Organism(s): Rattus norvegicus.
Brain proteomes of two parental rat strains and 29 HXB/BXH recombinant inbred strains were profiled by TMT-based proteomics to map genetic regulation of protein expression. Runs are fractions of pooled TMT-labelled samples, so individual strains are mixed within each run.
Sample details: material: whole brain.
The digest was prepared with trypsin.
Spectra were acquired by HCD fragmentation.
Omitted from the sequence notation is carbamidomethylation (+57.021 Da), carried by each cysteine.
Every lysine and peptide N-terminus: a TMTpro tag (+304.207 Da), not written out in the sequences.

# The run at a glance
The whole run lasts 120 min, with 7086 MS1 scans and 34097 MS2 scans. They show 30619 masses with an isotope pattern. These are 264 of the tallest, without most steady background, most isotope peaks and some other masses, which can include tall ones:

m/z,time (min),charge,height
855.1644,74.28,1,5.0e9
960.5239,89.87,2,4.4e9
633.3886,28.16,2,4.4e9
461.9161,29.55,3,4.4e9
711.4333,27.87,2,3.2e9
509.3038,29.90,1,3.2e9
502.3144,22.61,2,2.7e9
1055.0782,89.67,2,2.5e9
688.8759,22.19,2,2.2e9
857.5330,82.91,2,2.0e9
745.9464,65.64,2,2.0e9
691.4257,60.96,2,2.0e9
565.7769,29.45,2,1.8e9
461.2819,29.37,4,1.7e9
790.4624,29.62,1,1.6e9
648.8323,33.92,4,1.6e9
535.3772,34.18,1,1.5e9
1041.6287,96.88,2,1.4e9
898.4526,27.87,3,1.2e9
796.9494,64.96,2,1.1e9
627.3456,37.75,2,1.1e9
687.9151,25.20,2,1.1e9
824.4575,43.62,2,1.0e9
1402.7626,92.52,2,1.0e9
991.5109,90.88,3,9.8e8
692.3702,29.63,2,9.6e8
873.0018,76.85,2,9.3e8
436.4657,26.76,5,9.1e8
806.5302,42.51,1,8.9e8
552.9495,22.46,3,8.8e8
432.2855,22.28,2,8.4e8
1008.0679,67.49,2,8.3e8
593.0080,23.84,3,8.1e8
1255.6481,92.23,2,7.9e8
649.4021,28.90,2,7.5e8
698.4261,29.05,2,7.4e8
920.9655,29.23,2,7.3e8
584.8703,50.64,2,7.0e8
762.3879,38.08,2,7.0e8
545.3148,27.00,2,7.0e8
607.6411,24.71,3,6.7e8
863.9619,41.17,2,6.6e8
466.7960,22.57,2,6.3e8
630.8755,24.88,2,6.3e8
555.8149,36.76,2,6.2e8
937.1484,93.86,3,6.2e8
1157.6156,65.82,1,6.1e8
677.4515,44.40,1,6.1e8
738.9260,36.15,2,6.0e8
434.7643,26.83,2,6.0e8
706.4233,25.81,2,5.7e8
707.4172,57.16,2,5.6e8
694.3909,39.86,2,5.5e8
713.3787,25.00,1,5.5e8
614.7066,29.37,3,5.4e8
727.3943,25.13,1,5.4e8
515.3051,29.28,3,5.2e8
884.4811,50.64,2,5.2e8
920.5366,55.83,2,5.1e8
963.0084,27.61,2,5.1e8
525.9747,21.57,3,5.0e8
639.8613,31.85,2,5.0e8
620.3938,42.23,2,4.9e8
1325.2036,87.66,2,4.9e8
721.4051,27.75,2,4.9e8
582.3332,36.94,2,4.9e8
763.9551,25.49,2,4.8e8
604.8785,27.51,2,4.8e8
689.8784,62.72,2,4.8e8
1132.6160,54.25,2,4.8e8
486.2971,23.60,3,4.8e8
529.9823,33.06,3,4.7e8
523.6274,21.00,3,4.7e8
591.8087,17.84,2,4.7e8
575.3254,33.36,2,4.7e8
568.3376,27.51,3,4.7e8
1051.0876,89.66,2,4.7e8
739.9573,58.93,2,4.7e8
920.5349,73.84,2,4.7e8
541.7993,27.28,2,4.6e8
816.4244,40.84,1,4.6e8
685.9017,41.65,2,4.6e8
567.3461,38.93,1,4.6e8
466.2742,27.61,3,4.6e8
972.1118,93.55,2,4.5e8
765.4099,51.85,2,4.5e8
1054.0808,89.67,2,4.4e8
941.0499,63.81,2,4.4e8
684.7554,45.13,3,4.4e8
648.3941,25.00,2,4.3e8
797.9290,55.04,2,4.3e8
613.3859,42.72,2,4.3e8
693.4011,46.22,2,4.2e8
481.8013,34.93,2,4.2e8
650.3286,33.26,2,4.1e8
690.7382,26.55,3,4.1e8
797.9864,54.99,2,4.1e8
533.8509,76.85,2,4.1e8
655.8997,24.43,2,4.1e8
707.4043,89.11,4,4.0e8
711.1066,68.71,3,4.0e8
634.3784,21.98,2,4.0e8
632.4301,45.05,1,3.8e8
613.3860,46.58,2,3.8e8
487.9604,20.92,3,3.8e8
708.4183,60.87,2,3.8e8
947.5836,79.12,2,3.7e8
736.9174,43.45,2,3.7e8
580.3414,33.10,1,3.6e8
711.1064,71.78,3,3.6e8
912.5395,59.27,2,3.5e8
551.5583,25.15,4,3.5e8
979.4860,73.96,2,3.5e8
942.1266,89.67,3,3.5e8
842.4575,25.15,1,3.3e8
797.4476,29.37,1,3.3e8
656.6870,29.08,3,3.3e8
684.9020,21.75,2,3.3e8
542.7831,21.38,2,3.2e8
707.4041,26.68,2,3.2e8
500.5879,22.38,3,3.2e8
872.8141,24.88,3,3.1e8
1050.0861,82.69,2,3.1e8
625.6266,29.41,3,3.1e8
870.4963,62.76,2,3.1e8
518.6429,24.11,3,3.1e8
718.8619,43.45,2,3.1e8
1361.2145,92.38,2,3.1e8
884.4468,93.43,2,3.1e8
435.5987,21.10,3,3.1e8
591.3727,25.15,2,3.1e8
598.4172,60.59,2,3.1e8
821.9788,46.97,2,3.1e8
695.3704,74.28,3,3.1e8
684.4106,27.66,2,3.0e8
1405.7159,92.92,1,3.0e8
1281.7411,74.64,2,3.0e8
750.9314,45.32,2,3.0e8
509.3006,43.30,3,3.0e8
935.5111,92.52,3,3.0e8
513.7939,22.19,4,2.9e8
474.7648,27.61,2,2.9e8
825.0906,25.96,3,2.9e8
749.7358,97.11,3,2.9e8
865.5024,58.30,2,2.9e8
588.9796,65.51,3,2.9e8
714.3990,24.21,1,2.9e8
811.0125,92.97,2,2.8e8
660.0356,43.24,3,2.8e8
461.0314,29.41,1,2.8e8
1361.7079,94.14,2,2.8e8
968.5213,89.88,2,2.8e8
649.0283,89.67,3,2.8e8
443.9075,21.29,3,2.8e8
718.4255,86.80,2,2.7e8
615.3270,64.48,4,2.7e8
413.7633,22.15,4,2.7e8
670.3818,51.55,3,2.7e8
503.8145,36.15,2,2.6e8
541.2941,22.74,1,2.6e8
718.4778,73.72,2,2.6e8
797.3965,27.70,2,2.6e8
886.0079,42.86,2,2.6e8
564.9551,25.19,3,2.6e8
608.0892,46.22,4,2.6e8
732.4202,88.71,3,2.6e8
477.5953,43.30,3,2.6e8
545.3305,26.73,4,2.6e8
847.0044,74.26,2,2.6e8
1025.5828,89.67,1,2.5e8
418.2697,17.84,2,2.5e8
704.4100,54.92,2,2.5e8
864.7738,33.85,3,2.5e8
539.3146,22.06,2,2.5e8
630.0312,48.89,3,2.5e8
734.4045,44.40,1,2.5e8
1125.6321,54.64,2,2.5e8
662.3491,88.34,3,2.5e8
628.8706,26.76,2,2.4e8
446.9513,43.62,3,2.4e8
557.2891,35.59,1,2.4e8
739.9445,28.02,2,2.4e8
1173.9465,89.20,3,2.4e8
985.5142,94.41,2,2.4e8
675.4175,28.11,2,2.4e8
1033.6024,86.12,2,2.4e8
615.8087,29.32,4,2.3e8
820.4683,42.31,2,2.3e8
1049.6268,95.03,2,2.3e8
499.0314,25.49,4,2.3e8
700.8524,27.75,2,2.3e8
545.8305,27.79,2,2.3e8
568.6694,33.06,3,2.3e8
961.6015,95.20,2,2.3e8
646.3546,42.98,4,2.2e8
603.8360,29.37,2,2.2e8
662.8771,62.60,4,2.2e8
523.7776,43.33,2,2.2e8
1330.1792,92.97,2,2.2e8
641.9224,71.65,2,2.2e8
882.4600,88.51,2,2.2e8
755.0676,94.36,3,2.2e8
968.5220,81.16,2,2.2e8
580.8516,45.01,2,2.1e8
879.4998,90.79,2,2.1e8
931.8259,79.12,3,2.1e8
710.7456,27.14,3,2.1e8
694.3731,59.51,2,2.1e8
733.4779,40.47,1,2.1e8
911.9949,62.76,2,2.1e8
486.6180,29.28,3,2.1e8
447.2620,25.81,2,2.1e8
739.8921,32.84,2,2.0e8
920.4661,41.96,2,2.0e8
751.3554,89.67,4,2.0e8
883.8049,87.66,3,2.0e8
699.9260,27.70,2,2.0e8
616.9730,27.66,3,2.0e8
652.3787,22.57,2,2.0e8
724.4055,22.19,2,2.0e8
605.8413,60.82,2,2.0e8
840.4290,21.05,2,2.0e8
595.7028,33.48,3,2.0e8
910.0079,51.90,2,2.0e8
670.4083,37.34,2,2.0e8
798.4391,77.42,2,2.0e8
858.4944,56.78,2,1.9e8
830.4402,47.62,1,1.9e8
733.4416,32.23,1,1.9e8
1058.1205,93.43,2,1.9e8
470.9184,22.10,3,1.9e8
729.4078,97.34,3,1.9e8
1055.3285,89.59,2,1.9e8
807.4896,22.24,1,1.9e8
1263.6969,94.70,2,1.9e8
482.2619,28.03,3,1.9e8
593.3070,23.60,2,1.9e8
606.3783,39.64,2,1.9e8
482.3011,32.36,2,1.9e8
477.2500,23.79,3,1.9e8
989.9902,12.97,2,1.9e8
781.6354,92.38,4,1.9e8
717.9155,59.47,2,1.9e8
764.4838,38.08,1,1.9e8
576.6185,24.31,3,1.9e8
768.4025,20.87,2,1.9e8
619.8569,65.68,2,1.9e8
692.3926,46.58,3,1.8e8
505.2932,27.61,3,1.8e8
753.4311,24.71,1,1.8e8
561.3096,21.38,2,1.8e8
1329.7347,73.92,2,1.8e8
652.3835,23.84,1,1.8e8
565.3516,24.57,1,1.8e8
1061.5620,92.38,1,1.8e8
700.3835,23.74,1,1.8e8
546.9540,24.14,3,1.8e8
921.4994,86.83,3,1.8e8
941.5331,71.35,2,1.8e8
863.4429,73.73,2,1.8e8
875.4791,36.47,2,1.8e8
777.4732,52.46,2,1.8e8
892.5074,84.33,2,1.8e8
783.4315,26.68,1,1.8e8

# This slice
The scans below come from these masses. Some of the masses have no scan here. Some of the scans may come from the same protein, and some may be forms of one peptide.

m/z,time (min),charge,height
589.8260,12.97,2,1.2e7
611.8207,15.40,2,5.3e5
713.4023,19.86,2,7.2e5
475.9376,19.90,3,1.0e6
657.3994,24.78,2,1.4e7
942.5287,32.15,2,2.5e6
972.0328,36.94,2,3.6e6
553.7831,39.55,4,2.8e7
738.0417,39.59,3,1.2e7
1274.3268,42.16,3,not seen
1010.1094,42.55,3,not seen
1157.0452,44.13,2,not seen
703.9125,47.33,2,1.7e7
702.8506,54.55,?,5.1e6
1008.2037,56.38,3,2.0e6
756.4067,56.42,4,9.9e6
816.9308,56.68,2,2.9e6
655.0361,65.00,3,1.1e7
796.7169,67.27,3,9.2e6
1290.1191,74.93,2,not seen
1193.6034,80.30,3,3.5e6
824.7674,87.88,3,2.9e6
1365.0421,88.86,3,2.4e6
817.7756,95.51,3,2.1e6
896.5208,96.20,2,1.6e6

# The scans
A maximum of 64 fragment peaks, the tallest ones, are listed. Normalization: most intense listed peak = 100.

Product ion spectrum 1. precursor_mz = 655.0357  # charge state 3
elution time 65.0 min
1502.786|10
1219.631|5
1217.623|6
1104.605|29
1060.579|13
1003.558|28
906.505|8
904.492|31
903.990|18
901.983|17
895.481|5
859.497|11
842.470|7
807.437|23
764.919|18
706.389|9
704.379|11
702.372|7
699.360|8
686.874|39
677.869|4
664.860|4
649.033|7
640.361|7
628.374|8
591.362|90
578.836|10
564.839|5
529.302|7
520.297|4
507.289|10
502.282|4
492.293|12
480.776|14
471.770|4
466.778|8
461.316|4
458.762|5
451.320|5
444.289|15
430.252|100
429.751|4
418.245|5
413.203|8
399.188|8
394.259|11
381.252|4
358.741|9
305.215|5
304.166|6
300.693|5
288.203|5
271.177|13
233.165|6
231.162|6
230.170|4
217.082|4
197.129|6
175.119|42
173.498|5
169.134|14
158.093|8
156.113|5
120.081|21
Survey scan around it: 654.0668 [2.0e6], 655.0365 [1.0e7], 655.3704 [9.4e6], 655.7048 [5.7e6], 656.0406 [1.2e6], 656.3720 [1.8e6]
Assigned peaks: {"b5++": 430.25, "y5+": 591.36, "y1+": 175.12, "b10++": 686.87, "y10+": 1104.61, "y9+": 1003.56, "y7+": 807.44, "Imm-F": 120.08, "b12++": 764.92, "b6++": 480.78, "internal-PV-CO": 169.13, "y2-NH3+": 271.18, "y4+": 492.29, "b5+": 859.50, "y14+": 1502.79, "b8++": 578.84, "y6+": 706.39, "y1-NH3+": 158.09, "b3-NH3+": 628.37, "y8+": 906.51, "internal-VDTP": 413.20, "internal-PSVD": 399.19, "b7++": 529.30, "precursor-H2O+++": 649.03, "b5-NH3+": 842.47, "b1++": 231.16, "internal-VGF": 304.17, "internal-PV": 197.13, "y11+": 1219.63, "y3-NH3+": 418.25, "y2+": 288.20, "cleaved tag": 305.22, "b6-H2O++": 471.77, "b7-H2O++": 520.30, "b10-H2O++": 677.87, "internal-DT": 217.08, "y9++": 502.28, "b1+": 461.32}
Assignment: RPSVDTPVTDVGFLR, probability 99%
Protein: Brain-enriched guanylate kinase-associated protein (Begain, O88881)

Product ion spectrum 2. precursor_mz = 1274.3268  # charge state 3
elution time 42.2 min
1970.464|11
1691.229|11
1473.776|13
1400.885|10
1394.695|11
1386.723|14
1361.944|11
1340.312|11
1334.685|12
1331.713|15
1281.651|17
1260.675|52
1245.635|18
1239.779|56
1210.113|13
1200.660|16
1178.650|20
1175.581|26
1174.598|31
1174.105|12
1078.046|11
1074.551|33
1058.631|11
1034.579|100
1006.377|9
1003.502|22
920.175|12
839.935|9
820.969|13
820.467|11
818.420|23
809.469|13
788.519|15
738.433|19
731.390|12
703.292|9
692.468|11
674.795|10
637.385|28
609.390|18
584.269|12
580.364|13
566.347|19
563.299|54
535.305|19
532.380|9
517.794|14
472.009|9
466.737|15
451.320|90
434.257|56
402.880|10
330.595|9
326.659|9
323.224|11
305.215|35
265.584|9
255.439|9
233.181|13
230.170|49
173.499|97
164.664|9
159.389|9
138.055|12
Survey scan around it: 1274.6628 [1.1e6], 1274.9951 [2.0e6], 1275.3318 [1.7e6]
Assigned peaks: {"y8+": 1034.58, "y1+": 451.32, "b1+": 434.26, "b2+": 563.30, "y10+": 1260.68, "cleaved tag": 305.22, "b19++": 1174.60, "y3+": 637.39, "b10+": 1175.58, "b5+": 818.42, "b8+": 1003.50, "y2+": 566.35, "y4+": 738.43, "a2+": 535.31, "b21++": 1245.64, "y11+": 1331.71, "y8++": 517.79, "y5+": 809.47, "b20++": 1210.11, "y13+": 1473.78, "b4+": 731.39}
Assignment: EEPASGGAATPAAADKDEAAAAPEPGAATADK, probability 99%
Protein: Myristoylated alanine-rich C-kinase substrate (Marcks, P30009)

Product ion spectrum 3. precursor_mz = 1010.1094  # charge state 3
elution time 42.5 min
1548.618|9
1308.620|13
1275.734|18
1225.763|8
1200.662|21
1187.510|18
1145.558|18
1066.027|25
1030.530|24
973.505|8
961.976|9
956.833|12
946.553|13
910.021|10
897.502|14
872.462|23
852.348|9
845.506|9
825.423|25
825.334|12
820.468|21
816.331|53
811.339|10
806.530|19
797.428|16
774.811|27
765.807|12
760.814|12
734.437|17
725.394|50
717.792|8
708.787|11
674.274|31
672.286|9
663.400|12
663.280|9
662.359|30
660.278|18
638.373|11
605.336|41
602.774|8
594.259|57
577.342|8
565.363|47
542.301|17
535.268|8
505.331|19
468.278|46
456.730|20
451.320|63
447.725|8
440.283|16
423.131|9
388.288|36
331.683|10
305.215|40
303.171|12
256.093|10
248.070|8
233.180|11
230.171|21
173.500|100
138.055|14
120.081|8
Assigned peaks: {"y1+": 451.32, "b7++": 594.26, "b11-H2O++": 816.33, "y3+": 725.39, "y2+": 565.36, "b1+": 468.28, "b2+": 605.34, "cleaved tag": 305.22, "b8++": 674.27, "b3+": 662.36, "b10++": 774.81, "b4+": 825.42, "y6+": 1030.53, "y4+": 872.46, "b5++": 456.73, "b7+": 1187.51, "y7+": 1145.56, "a4+": 797.43, "a1+": 440.28, "y8+": 1308.62, "b10-H2O++": 765.81, "b2++": 303.17, "b11++": 825.33, "b9-H2O++": 708.79, "b3++": 331.68, "b10+": 1548.62, "b12-NH3++": 852.35, "b9++": 717.79, "Imm-F": 120.08, "b5-H2O++": 447.73, "a2+": 577.34, "internal-SC": 248.07, "y5+": 973.51}
Assignment: YHGYSCDCSNTAYDGTFCNK, probability 99%
Protein: Contactin associated protein 2 (Cntnap2, A0A8I6GH02)

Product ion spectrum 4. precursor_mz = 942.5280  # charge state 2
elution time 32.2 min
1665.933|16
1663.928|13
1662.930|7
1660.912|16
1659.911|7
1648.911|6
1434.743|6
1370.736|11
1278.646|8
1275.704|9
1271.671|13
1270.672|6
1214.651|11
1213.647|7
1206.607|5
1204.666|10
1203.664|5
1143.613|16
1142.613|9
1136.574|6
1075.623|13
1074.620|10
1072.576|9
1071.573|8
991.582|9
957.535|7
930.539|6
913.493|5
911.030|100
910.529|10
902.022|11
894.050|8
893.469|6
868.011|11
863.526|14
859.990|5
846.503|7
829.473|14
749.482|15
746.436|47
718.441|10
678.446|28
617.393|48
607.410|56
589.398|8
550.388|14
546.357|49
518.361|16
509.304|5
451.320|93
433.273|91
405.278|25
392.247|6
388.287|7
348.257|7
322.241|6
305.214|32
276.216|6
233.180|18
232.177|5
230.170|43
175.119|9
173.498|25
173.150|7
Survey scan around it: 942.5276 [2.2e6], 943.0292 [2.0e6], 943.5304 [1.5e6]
Assigned peaks: {"y1+": 451.32, "b1+": 433.27, "y3+": 607.41, "b2+": 546.36, "b3+": 617.39, "b4+": 746.44, "cleaved tag": 305.21, "y4+": 678.45, "a1+": 405.28, "a2+": 518.36, "y5+": 749.48, "b5-CH4SO+": 829.47, "y6+": 863.53, "y2+": 550.39, "y8-CH4SO+ M+1": 1075.62, "y8-CH4SO+": 1074.62, "a4+": 718.44, "precursor-CH4SO++": 910.53, "b7-CH4SO+ M+1": 1072.58, "b8-CH4SO+": 1142.61, "y7+": 991.58, "a3+": 589.40, "b7-CH4SO+": 1071.57, "b9-CH4SO+": 1213.65, "b6-CH4SO+": 957.54, "y6-NH3+": 846.50, "b10-CH4SO+": 1270.67, "b5+": 893.47, "y9-CH4SO+": 1203.66, "b8+": 1206.61}
Assignment: QLAEM[Oxidation]QNAAGVK, probability 99%
Protein: Neurexin-3 (Nrxn3, Q07310)

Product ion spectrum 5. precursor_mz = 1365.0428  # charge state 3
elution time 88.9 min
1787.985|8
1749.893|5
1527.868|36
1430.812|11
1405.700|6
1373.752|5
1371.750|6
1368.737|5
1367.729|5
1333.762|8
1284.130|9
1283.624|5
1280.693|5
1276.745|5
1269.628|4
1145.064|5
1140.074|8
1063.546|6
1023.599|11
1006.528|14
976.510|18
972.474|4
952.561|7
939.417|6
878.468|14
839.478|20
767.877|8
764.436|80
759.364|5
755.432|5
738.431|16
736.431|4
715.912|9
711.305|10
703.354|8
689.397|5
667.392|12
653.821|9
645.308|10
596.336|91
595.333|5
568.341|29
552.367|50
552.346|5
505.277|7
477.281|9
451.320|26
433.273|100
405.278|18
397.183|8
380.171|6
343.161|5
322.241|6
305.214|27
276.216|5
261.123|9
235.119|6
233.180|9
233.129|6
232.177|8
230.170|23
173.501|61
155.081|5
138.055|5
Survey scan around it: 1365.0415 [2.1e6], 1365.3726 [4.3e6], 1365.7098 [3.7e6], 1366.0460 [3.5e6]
Assigned peaks: {"b1+": 433.27, "b2+": 596.34, "y2+": 552.37, "y13+": 1527.87, "a2+": 568.34, "cleaved tag": 305.21, "y1+": 451.32, "y5+": 839.48, "a1+": 405.28, "y4+": 738.43, "b6+": 1006.53, "b5+": 878.47, "y3+": 667.39, "y12+": 1430.81, "y7+": 1023.60, "b20++ M+1": 1284.13, "internal-YP": 261.12, "y12++": 715.91, "y15+": 1787.99, "internal-TGTH": 397.18, "y11+": 1333.76, "y6+": 952.56, "internal-PPGPGV": 505.28, "b7+": 1063.55, "internal-YP-CO": 233.13, "internal-HP": 235.12, "b10+": 1405.70, "b18-NH3++": 1145.06, "y10+": 1276.75, "internal-QDV": 343.16, "internal-PG": 155.08, "b20++": 1283.62, "y13-H2O++": 755.43}
Assignment: QYPANQGQDVEYLVTGTHPYPPGPGVALTADTK, probability 99%
Protein: Pleiotropic regulator 1 (Plrg1, Q9WUC8)

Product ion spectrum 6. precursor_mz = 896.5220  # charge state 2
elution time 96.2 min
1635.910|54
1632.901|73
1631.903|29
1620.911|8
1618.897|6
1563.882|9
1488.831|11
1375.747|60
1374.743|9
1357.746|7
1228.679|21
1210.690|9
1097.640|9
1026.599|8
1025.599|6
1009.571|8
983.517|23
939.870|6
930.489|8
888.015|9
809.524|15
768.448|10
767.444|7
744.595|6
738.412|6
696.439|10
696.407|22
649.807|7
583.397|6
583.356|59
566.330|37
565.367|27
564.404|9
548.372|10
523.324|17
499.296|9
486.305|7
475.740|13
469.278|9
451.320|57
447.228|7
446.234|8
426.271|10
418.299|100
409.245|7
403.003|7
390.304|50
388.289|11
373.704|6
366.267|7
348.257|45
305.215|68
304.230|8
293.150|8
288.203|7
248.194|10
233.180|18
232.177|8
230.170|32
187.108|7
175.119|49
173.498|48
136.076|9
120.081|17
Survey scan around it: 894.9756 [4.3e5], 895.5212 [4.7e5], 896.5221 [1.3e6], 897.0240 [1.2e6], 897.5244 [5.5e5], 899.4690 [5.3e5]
Assigned peaks: {"b1+": 418.30, "cleaved tag": 305.22, "y5+": 583.36, "a1+": 390.30, "y1+": 175.12, "y5-NH3+": 566.33, "b2+": 565.37, "b6+": 983.52, "b3+": 696.41, "Imm-F": 120.08, "y7+": 809.52, "y6+": 696.44, "y4-NH3+": 469.28, "y12+": 1374.74, "precursor-NH3++": 888.02, "y9+ M+1": 1026.60, "b4+": 767.44, "y4+": 486.31, "y2+": 288.20, "internal-LPPT": 409.25, "y9+": 1025.60}
Assignment: IFMASEILPPTLR, probability 99%
Protein: Ras GTPase-activating protein 1 (Rasa1, P50904)

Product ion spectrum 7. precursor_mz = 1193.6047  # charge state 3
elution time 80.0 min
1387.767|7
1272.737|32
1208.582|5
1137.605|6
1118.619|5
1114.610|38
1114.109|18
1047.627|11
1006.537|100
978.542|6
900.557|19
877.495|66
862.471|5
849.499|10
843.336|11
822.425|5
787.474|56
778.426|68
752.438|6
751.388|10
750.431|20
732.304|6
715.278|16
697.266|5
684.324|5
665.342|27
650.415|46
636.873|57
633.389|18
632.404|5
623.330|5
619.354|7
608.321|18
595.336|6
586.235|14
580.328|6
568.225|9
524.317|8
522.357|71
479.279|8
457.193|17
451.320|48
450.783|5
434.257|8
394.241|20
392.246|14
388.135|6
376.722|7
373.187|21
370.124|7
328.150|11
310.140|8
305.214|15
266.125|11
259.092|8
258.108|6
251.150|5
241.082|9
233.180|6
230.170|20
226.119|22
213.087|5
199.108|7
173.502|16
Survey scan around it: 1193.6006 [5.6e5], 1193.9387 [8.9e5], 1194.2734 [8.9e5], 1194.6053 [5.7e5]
Assigned peaks: {"b7+": 1006.54, "y2+": 522.36, "b5+": 778.43, "b6+": 877.50, "y8++": 636.87, "y4+": 787.47, "y1+": 451.32, "y3+": 650.42, "y8+": 1272.74, "b4+": 665.34, "internal-PQ": 226.12, "internal-PQF": 373.19, "a5+": 750.43, "y4++": 394.24, "y5+": 900.56, "b3+": 608.32, "y3-NH3+": 633.39, "internal-EPTE": 457.19, "internal-PTEEEE": 715.28, "cleaved tag": 305.21, "b1+": 392.25, "internal-PTEEE": 586.24, "internal-EPT": 328.15, "y6+": 1047.63, "internal-HQ": 266.13, "a6+": 849.50, "internal-PQFLHQ": 751.39, "internal-EE-H2O": 241.08, "b2+": 479.28, "internal-EPT-H2O": 310.14, "internal-EE": 259.09, "y6++": 524.32, "internal-PT": 199.11, "y9+": 1387.77, "internal-EEE-H2O": 370.12, "a7+": 978.54, "internal-EEE": 388.14, "internal-EQ": 258.11, "a3+": 580.33, "y3-H2O+": 632.40, "internal-PQFLH": 623.33, "internal-DP": 213.09, "internal-LH": 251.15, "y5++": 450.78}
Assignment: SSEGLVEPTEEEEQLTEDPQFLHQAK, probability 99%
Protein: Synapse-associated protein 1 (Syap1, A6K2N4)

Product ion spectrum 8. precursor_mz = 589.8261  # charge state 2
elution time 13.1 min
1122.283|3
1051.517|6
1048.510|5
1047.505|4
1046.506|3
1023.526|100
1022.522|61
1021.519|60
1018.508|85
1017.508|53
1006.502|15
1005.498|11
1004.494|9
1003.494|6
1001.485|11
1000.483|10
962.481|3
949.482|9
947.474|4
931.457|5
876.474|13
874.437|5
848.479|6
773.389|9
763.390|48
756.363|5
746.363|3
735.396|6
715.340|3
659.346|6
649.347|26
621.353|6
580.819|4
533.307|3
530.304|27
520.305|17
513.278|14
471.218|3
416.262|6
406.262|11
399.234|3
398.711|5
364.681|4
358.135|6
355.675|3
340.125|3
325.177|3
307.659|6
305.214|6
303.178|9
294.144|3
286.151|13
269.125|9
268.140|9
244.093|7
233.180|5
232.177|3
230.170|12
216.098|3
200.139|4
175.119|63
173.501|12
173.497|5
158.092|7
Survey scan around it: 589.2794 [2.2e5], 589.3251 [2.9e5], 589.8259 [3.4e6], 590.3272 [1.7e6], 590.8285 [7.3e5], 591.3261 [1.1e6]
Assigned peaks: {"y1+": 175.12, "b4+": 763.39, "y4+": 530.30, "b3+": 649.35, "b2+": 520.31, "y4-NH3+": 513.28, "b5+": 876.47, "y2-NH3+": 286.15, "b1+": 406.26, "y6+": 773.39, "y2+": 303.18, "y1-NH3+": 158.09, "y3+": 416.26, "internal-NEN": 358.14, "cleaved tag": 305.21, "a3+": 621.35, "a5+": 848.48, "a4+": 735.40, "y5+": 659.35, "y6-NH3+": 756.36, "precursor-H2O++": 580.82, "y3-NH3+": 399.23, "internal-NENI": 471.22, "b4-NH3+": 746.36, "internal-NEN-H2O": 340.13}
Assignment: TNENIQR, probability 99%
Protein: Ras GTPase-activating protein 1 (Rasa1, P50904)

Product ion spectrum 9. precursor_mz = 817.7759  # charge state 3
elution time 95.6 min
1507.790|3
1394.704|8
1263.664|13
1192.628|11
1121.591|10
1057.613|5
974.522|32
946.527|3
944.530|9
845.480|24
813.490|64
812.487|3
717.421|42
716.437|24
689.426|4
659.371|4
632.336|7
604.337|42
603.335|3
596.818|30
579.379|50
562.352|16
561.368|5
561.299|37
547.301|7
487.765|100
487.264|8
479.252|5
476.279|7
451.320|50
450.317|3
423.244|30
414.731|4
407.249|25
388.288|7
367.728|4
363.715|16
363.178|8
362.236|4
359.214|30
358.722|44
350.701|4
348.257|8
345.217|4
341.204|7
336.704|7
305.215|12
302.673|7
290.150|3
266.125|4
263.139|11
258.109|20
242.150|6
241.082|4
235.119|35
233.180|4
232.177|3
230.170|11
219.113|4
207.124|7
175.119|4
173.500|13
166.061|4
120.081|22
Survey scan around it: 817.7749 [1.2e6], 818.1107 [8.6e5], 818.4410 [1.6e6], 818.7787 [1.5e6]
Assigned peaks: {"y4+": 813.49, "y1+": 451.32, "y2+": 579.38, "y3++": 358.72, "b4+": 717.42, "b3+": 604.34, "internal-PH": 235.12, "b6+": 974.52, "y4++": 407.25, "b5+": 845.48, "y3+": 716.44, "Imm-F": 120.08, "internal-QE": 258.11, "y2-NH3+": 562.35, "b9+": 1263.66, "cleaved tag": 305.22, "b8+": 1192.63, "b7+": 1121.59, "y5+": 944.53, "b10+": 1394.70, "internal-PHQ": 363.18, "b2+": 476.28, "internal-PH-CO": 207.12, "internal-QL": 242.15, "y6+": 1057.61, "y2-H2O+": 561.37, "b1+": 362.24, "internal-HQ": 266.13, "a4+": 689.43, "internal-FA": 219.11, "a6+": 946.53, "b11+": 1507.79, "internal-FAA": 290.15}
Assignment: GNQLQEFAAMLMPHQK, probability 99%
Protein: COP9 signalosome complex subunit 4 (Cops4, Q68FS2)

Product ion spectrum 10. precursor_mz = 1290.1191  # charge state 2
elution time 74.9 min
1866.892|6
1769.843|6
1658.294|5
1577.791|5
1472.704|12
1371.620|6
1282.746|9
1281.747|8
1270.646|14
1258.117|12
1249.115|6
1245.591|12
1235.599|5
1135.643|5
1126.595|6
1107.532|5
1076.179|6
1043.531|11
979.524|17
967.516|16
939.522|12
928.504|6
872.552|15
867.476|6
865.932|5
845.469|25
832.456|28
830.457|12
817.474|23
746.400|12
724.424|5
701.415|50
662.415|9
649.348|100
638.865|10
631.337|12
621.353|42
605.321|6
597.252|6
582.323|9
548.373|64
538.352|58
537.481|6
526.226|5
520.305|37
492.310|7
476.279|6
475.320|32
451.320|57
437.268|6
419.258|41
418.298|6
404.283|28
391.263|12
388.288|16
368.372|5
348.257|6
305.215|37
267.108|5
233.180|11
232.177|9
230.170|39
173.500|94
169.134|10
Assigned peaks: {"b3+": 649.35, "y2+": 538.35, "y1+": 451.32, "y3+": 701.42, "a3+": 621.35, "b1+": 419.26, "cleaved tag": 305.22, "b2+": 520.31, "y4+": 832.46, "b5+": 845.47, "a5+": 817.47, "y5+": 979.52, "y8+": 1270.65, "b3-H2O+": 631.34, "precursor-CH4SO++": 1258.12, "y10+": 1472.70, "a1+": 391.26, "b9-CH4SO+": 1245.59, "b4+": 746.40, "b7-CH4SO+": 1043.53, "a2+": 492.31, "y13-CH4SO+": 1769.84, "y14-CH4SO+": 1866.89, "y6+": 1126.60, "b6-CH4SO+": 928.50, "b7+": 1107.53}
Assignment: NTEPVM[Oxidation]DSDGSFFMYSK, probability 99%
Protein: Ig gamma-2B chain C region (Igh-1a, P20761)

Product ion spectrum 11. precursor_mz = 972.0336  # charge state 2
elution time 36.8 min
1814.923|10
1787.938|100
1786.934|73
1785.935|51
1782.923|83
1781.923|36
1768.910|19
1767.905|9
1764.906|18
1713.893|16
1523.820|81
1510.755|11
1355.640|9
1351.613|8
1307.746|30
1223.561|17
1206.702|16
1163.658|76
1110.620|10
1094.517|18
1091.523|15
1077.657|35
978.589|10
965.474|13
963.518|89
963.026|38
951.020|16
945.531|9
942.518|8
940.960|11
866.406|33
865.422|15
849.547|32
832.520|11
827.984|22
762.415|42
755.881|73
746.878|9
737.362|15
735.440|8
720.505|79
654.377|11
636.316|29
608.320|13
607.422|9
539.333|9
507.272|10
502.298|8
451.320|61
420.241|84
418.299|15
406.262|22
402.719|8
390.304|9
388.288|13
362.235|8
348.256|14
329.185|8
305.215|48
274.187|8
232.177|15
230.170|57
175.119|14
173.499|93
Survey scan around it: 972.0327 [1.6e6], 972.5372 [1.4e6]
Assigned peaks: {"precursor-NH3++": 963.52, "b1+": 420.24, "y10+": 1523.82, "y3+": 720.51, "y1+": 451.32, "cleaved tag": 305.22, "y10++": 762.42, "precursor-H2O++": 963.03, "y6+": 1077.66, "b5+": 866.41, "y4+": 849.55, "y8+": 1307.75, "b3+": 636.32, "b7+": 1094.52, "b8+": 1223.56, "y7+": 1206.70, "b4+": 737.36, "a3+": 608.32, "b6+": 965.47, "y4-NH3+": 832.52, "y8++": 654.38, "y5+": 978.59, "b2+": 507.27, "b10++": 746.88, "y6++": 539.33, "y2+": 607.42}
Assignment: DSETEVEELRK, probability 99%
Protein: Oxidation resistance protein 1 (Oxr1, Q4V8B0)

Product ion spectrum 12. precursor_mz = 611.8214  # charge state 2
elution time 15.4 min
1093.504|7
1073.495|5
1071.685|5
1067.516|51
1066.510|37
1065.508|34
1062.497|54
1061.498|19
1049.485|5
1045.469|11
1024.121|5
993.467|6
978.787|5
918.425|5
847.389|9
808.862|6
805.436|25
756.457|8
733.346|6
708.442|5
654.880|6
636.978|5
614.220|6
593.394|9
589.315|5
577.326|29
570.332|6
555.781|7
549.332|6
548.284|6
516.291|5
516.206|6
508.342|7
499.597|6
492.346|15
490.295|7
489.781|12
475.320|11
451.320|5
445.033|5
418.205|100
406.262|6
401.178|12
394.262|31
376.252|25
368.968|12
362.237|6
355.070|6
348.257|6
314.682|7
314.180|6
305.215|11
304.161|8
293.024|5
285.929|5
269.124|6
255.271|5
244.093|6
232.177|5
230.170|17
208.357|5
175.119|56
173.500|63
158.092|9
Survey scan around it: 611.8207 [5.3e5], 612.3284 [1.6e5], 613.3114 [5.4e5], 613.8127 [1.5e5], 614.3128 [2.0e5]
Assigned peaks: {"y3+": 418.21, "y1+": 175.12, "b3+": 577.33, "b1+": 376.25, "b5+": 805.44, "y3-NH3+": 401.18, "cleaved tag": 305.22, "y7+": 847.39, "y1-NH3+": 158.09, "y2+": 304.16, "b2+": 490.30, "a1+": 348.26, "y4-NH3+": 516.21, "a3+": 549.33, "y6+": 733.35}
Assignment: ANSLDNER, probability 98%
Protein: Phosphofurin acidic cluster sorting protein 2 (Pacs2, D3ZJG4)

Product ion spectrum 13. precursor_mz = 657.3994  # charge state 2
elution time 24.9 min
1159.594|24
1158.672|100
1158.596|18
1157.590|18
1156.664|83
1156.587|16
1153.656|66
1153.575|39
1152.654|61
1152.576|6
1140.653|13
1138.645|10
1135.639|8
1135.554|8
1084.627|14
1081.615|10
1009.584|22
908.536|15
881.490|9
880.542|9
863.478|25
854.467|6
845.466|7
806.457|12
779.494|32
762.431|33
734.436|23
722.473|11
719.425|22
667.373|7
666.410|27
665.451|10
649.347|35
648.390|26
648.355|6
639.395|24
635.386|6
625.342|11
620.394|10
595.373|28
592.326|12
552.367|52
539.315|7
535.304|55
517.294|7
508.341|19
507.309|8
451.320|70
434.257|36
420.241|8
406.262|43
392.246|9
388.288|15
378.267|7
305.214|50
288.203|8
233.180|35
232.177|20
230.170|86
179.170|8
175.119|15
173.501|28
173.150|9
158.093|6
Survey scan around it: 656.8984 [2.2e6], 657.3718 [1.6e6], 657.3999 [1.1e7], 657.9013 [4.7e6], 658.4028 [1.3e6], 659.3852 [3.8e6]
Assigned peaks: {"y1+": 451.32, "b2+": 535.30, "y2+": 552.37, "cleaved tag": 305.21, "b1+": 406.26, "b4+": 649.35, "b5+": 762.43, "y5+": 779.49, "precursor-H2O++": 648.39, "b6+": 863.48, "a5+": 734.44, "y6+": 908.54, "b3+": 592.33, "y4+": 722.47, "y3+": 665.45, "a2+": 507.31, "b6-H2O+": 845.47, "b2-H2O+": 517.29, "a1+": 378.27}
Assignment: TEGGITK, probability 99%
Protein: E3 ubiquitin-protein ligase TRIM9 (Trim9, Q91ZY8)

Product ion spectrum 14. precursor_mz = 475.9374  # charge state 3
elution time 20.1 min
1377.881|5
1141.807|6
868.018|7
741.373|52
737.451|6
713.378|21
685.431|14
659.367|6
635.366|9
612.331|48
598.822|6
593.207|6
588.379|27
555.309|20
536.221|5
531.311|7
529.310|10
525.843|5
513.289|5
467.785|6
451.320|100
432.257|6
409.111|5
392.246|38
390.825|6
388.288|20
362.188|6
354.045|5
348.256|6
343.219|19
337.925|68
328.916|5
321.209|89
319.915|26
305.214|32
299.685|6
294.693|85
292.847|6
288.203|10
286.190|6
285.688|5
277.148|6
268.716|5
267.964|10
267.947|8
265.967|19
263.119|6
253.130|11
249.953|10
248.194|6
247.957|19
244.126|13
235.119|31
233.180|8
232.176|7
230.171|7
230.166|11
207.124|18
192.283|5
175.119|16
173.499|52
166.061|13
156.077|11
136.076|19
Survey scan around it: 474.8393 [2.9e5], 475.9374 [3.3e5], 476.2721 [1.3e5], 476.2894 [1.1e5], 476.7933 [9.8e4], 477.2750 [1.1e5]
Assigned peaks: {"y1+": 451.32, "y2++": 294.69, "b4+": 741.37, "b3+": 612.33, "b1+": 392.25, "cleaved tag": 305.21, "y2+": 588.38, "a4+": 713.38, "b2+": 555.31, "Imm-Y": 136.08, "y3++": 343.22, "y3+": 685.43}
Assignment: SYGEPHK, probability 95%
Protein: SEC24 homolog B, COPII coat complex component (Sec24b, A0ABK0LR69)

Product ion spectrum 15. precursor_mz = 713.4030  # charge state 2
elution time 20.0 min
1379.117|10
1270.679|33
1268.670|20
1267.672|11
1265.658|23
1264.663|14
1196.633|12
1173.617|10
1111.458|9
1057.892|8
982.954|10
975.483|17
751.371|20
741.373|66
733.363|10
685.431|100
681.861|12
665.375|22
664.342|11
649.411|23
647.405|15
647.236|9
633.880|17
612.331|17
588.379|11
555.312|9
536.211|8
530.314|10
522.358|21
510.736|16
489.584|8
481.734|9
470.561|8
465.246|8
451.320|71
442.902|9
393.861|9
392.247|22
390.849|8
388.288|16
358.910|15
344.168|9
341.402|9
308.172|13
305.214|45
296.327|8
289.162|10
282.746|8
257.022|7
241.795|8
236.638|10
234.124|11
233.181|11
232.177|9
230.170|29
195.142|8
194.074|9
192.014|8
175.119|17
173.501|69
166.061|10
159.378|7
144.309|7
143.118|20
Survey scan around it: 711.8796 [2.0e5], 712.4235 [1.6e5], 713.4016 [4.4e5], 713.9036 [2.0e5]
Same neutral mass as scan 14, at another charge and at about the same time. Shared peaks include scan 14's b1+, b2+, b3+, b4+, y1+, y2+ and y3+.
Assigned peaks: {"y3+": 685.43, "y1+": 451.32, "b4+": 741.37, "cleaved tag": 305.21, "b1+": 392.25, "b6+": 975.48, "b3+": 612.33, "y2+": 588.38, "b2+": 555.31}
Assignment: SYGEPHK, probability 95%
Protein: SEC24 homolog B, COPII coat complex component (Sec24b, A0ABK0LR69)

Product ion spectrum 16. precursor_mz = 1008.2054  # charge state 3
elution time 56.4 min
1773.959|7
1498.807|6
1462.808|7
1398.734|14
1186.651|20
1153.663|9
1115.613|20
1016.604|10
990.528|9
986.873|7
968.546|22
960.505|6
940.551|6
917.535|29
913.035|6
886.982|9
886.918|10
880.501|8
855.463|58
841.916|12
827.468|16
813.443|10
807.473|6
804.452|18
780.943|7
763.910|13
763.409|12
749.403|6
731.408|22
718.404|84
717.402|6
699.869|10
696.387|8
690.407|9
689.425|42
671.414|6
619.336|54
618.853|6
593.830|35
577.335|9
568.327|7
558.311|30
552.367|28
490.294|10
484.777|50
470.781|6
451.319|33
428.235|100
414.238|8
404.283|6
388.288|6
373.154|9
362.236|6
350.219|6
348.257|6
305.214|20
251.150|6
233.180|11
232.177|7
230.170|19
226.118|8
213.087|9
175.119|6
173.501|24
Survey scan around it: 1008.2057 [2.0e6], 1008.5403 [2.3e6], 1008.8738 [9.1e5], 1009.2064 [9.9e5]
Assigned peaks: {"b6++": 428.24, "b5+": 718.40, "b6+": 855.46, "b4+": 619.34, "b7++": 484.78, "y3+": 689.43, "b9++": 593.83, "y1+": 451.32, "b8++": 558.31, "y5+": 917.54, "y2+": 552.37, "y10-CH4SO++": 731.41, "b7+": 968.55, "cleaved tag": 305.21, "b8+": 1115.61, "b9+": 1186.65, "y4+": 804.45, "a6+": 827.47, "b11+": 1398.73, "y10++ M+1": 763.91, "y10++": 763.41, "b3+": 490.29, "b11++": 699.87, "y6+": 1016.60, "y7+": 1153.66, "internal-PD": 213.09, "internal-PQM[Oxidation]": 373.15, "a5+": 690.41, "y7++": 577.34, "internal-PQ": 226.12, "precursor-CH4SO+++": 986.87, "y7-H2O++": 568.33, "internal-VHI": 350.22, "internal-HI": 251.15, "y3-H2O+": 671.41, "a7+": 940.55, "b1+": 362.24, "b12++": 749.40}
Assignment: GGAEVHIFAPDVPQM[Oxidation]HVIDHTK, probability 99%
Protein: ES1 protein homolog, mitochondrial (P56571)

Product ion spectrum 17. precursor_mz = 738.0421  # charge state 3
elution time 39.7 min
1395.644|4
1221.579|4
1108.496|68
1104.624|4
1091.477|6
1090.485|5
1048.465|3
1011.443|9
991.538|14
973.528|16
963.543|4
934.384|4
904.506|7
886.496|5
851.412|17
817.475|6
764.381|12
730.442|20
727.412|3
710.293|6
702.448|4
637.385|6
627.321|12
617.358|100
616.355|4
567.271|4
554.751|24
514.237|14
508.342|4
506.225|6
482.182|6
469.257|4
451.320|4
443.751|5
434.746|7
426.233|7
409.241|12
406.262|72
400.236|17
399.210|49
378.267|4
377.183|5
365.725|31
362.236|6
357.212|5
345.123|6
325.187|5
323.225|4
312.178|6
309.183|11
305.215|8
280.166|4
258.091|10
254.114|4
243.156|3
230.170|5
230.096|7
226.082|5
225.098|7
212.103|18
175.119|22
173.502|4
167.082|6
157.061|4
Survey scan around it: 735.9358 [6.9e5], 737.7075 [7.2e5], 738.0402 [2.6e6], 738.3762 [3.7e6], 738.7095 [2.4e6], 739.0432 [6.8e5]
Assigned peaks: {"b3+": 617.36, "b1+": 406.26, "y9+": 1108.50, "y3+": 399.21, "y9++": 554.75, "y1+": 175.12, "b4+": 730.44, "internal-PN": 212.10, "y7+": 851.41, "b7-H2O+": 973.53, "b7+": 991.54, "y4+": 514.24, "y5+": 627.32, "y6+": 764.38, "internal-PC": 258.09, "y8+": 1011.44, "cleaved tag": 305.22, "internal-PC-CO": 230.10, "internal-SH": 225.10, "b6+": 904.51, "internal-PCSHLD": 710.29, "internal-PCSH": 482.18, "y2+": 312.18, "y8++": 506.23, "y9-NH3+": 1091.48, "b5+": 817.48, "internal-PCS": 345.12, "y9-H2O+": 1090.49, "internal-PNL": 325.19, "b6-H2O+": 886.50, "a4+": 702.45, "a1+": 378.27, "b8+": 1104.62, "a7+": 963.54, "y12+": 1395.64, "y10+": 1221.58}
Assignment: TPNLSSSLPCSHLDSHR, probability 99%
Protein: Drebrin (Dbn1, Q07266)

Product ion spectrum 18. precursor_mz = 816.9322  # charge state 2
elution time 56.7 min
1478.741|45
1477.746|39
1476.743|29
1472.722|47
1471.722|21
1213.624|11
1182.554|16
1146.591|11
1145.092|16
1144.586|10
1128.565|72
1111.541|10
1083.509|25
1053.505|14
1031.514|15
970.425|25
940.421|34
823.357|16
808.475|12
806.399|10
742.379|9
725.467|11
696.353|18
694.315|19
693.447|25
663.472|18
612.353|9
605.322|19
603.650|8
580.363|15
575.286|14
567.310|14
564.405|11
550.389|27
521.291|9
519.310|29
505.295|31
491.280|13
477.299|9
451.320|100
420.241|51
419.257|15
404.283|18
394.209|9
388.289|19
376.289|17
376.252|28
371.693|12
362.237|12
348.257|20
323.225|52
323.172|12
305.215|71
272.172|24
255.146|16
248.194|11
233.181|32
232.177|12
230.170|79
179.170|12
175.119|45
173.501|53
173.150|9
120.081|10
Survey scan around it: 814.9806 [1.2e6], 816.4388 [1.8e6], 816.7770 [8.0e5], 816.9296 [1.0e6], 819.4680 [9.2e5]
Assigned peaks: {"y1+": 451.32, "cleaved tag": 305.22, "b1+": 420.24, "b5+": 940.42, "y3+": 693.45, "b3+": 696.35, "b7+": 1182.55, "y2+": 580.36, "b2+": 567.31, "b6+": 1053.51, "y4+": 808.48, "y7+": 1213.62, "Imm-F": 120.08}
Assignment: DFEEDLEK, probability 99%
Protein: HECT-type E3 ubiquitin transferase (Hectd2, A0A0G2JYF3)

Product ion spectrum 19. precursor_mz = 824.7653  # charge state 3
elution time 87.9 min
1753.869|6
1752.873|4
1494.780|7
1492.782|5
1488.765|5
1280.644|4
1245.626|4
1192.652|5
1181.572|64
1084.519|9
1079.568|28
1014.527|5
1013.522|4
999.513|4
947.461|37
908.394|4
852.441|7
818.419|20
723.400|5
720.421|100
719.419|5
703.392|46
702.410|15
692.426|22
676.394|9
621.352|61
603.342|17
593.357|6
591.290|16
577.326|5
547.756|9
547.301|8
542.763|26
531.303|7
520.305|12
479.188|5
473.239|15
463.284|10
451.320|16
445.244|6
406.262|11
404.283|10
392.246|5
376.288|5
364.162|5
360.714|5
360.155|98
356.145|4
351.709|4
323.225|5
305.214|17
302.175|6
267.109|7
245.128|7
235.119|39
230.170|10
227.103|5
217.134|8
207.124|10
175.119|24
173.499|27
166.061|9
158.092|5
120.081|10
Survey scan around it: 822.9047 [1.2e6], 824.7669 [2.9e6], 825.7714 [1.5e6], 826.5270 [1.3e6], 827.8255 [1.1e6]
Assigned peaks: {"b4+": 720.42, "internal-PFD": 360.16, "y11+": 1181.57, "b3+": 621.35, "y7+": 703.39, "internal-PH": 235.12, "y9+": 947.46, "b7+": 1079.57, "y10++": 542.76, "y1+": 175.12, "a4+": 692.43, "y8+": 818.42, "cleaved tag": 305.21, "b3-H2O+": 603.34, "y11++": 591.29, "internal-PFDL": 473.24, "b4-H2O+": 702.41, "b2+": 520.31, "b1+": 406.26, "internal-PH-CO": 207.12, "Imm-F": 120.08, "y10+": 1084.52, "internal-PF-CO": 217.13, "y5+": 547.30, "internal-HE": 267.11, "internal-PF": 245.13, "a3+": 593.36, "internal-TVPF": 445.24, "y16+ M+1": 1753.87, "b8+": 1192.65, "y1-NH3+": 158.09, "internal-PHE": 364.16, "internal-PHED": 479.19, "y16+": 1752.87, "y12+": 1280.64}
Assignment: TNTVPFDLVPHEDGVAMAVR, probability 99%
Protein: Mitochondrial ubiquitin ligase activator of NFKB 1 (Mul1, A6ITH8)

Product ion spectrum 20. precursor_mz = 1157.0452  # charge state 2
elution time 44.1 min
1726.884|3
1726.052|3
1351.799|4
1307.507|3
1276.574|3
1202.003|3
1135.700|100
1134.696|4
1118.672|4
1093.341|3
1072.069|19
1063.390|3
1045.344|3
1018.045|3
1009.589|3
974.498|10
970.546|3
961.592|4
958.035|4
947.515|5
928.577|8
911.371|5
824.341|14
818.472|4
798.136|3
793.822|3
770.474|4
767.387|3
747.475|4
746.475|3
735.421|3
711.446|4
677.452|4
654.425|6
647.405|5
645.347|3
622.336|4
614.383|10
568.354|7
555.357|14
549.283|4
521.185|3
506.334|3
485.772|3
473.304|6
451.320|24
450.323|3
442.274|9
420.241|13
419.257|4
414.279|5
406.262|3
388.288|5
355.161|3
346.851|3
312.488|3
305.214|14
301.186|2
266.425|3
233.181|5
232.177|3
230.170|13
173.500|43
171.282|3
Assigned peaks: {"y1+": 451.32, "cleaved tag": 305.21, "b4+": 824.34, "b1+": 420.24, "y2+": 614.38, "y5+": 947.52, "b5+": 911.37, "b2+": 549.28, "y4+": 818.47}
Assignment: DECDSPEQTEGFYK, probability 95%
Protein: Ribosomal L1 domain-containing protein 1 (Rsl1d1, Q7TQ86)

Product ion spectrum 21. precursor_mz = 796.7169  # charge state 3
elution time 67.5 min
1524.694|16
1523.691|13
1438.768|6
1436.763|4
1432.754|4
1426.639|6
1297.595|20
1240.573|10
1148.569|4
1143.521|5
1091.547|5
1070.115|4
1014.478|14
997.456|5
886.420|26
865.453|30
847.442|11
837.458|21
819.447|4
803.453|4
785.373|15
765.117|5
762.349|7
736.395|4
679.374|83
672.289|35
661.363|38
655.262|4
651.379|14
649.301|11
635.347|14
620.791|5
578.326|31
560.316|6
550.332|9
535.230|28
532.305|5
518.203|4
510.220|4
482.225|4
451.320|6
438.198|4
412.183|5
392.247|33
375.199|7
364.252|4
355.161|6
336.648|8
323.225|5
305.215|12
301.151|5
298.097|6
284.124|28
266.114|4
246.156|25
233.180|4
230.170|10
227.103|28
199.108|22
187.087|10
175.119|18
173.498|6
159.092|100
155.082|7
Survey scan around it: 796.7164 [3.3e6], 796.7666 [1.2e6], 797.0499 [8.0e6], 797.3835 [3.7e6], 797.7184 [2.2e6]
Assigned peaks: {"Imm-W": 159.09, "b3+": 679.37, "b3-H2O+": 661.36, "y5+": 672.29, "b1+": 392.25, "b2+": 578.33, "b4+": 865.45, "y4+": 535.23, "internal-PEG": 284.12, "internal-PE": 227.10, "y7+": 886.42, "y2+": 246.16, "internal-PE-CO": 199.11, "a4+": 837.46, "y11+": 1297.60, "y1+": 175.12, "y13+ M+1": 1524.69, "y6+": 785.37, "a3+": 651.38, "y8+": 1014.48, "y13+": 1523.69, "cleaved tag": 305.22, "b4-H2O+": 847.44, "y11++": 649.30, "y10+": 1240.57, "a2+": 550.33, "y5++": 336.65, "y3+": 375.20, "y13++": 762.35, "internal-GP": 155.08, "internal-PEQ": 355.16, "y12+": 1426.64, "internal-HC": 298.10, "b2-H2O+": 560.32, "internal-GPEQ": 412.18, "y10++": 620.79, "y8-NH3+": 997.46, "b6+": 1091.55, "y9+": 1143.52, "a1+": 364.25, "y5-NH3+": 655.26, "b7+": 1148.57, "y4-NH3+": 518.20, "internal-PEG-H2O": 266.11, "internal-PEGPE": 510.22}
Assignment: SWTWPEGPEQTLHCEAR, probability 99%
Protein: Intercellular adhesion molecule 5 (Icam5, D4A435)

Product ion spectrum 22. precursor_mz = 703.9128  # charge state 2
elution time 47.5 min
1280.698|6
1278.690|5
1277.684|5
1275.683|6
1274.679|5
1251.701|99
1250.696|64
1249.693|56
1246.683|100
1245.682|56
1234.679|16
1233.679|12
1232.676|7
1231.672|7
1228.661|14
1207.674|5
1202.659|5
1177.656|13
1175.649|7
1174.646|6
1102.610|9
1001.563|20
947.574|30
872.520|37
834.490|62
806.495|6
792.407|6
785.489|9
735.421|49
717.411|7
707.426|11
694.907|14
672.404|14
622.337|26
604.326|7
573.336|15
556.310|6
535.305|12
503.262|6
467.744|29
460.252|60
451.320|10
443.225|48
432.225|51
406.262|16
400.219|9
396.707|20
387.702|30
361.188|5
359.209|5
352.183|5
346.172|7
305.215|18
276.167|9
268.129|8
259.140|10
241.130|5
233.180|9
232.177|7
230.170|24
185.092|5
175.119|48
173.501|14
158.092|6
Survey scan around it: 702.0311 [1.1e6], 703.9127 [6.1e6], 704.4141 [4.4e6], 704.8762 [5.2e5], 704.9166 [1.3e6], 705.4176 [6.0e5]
Assigned peaks: {"b5+": 834.49, "y4+": 460.25, "b4+": 735.42, "y4-NH3+": 443.23, "y1+": 175.12, "y8+": 872.52, "b6+": 947.57, "b3+": 622.34, "y9+": 1001.56, "cleaved tag": 305.22, "b1+": 406.26, "y5+": 573.34, "y6+": 672.40, "precursor-H2O++": 694.91, "b2+": 535.31, "a4+": 707.43, "y2-NH3+": 259.14, "y2+": 276.17, "y7+": 785.49, "b4-H2O+": 717.41, "b3-H2O+": 604.33, "y3-NH3+": 346.17, "y5-NH3+": 556.31, "y1-NH3+": 158.09, "a5+": 806.50}
Assignment: TESLVIPSTR, probability 99%
Protein: Phosphofurin acidic cluster sorting protein 2 (Pacs2, D3ZJG4)

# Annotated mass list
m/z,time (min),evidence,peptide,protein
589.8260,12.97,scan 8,TNENIQR,Rasa1
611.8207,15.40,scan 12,ANSLDNER,Pacs2
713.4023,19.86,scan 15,SYGEPHK,Sec24b
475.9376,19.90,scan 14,SYGEPHK,Sec24b
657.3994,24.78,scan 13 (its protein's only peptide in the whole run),TEGGITK,Trim9 (rests on one peptide)
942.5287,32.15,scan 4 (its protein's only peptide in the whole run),QLAEM[Oxidation]QNAAGVK,Nrxn3 (rests on one peptide)
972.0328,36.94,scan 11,DSETEVEELRK,Oxr1
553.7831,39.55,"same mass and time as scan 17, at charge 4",TPNLSSSLPCSHLDSHR,Dbn1
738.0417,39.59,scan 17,TPNLSSSLPCSHLDSHR,Dbn1
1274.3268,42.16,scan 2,EEPASGGAATPAAADKDEAAAAPEPGAATADK,Marcks
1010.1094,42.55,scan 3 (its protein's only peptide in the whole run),YHGYSCDCSNTAYDGTFCNK,Cntnap2 (rests on one peptide)
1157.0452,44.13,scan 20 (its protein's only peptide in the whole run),DECDSPEQTEGFYK,Rsl1d1 (rests on one peptide)
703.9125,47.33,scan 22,TESLVIPSTR,Pacs2
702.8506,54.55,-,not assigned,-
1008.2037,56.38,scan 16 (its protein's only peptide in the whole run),GGAEVHIFAPDVPQM[Oxidation]HVIDHTK,"ES1 protein homolog, mitochondrial (P56571) (rests on one peptide)"
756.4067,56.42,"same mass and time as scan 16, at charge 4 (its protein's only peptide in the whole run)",GGAEVHIFAPDVPQM[Oxidation]HVIDHTK,"ES1 protein homolog, mitochondrial (P56571) (rests on one peptide)"
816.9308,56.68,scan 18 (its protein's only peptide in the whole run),DFEEDLEK,Hectd2 (rests on one peptide)
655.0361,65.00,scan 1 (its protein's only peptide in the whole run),RPSVDTPVTDVGFLR,Begain (rests on one peptide)
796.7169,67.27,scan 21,SWTWPEGPEQTLHCEAR,Icam5
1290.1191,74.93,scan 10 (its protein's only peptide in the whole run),NTEPVM[Oxidation]DSDGSFFMYSK,Igh-1a (rests on one peptide)
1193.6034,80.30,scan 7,SSEGLVEPTEEEEQLTEDPQFLHQAK,Syap1
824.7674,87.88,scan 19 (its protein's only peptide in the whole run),TNTVPFDLVPHEDGVAMAVR,Mul1 (rests on one peptide)
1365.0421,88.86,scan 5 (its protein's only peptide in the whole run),QYPANQGQDVEYLVTGTHPYPPGPGVALTADTK,Plrg1 (rests on one peptide)
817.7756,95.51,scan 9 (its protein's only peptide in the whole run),GNQLQEFAAMLMPHQK,Cops4 (rests on one peptide)
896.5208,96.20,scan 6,IFMASEILPPTLR,Rasa1

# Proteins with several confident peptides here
- Scans 6 and 8: 2 peptides of Ras GTPase-activating protein 1 (Rasa1, P50904). These scans cover residues 383-389 and 850-862 of its 1038 residues.
- Scans 12 and 22: 2 peptides of Phosphofurin acidic cluster sorting protein 2 (Pacs2, D3ZJG4). These scans cover residues 414-423 and 451-458 of its 902 residues.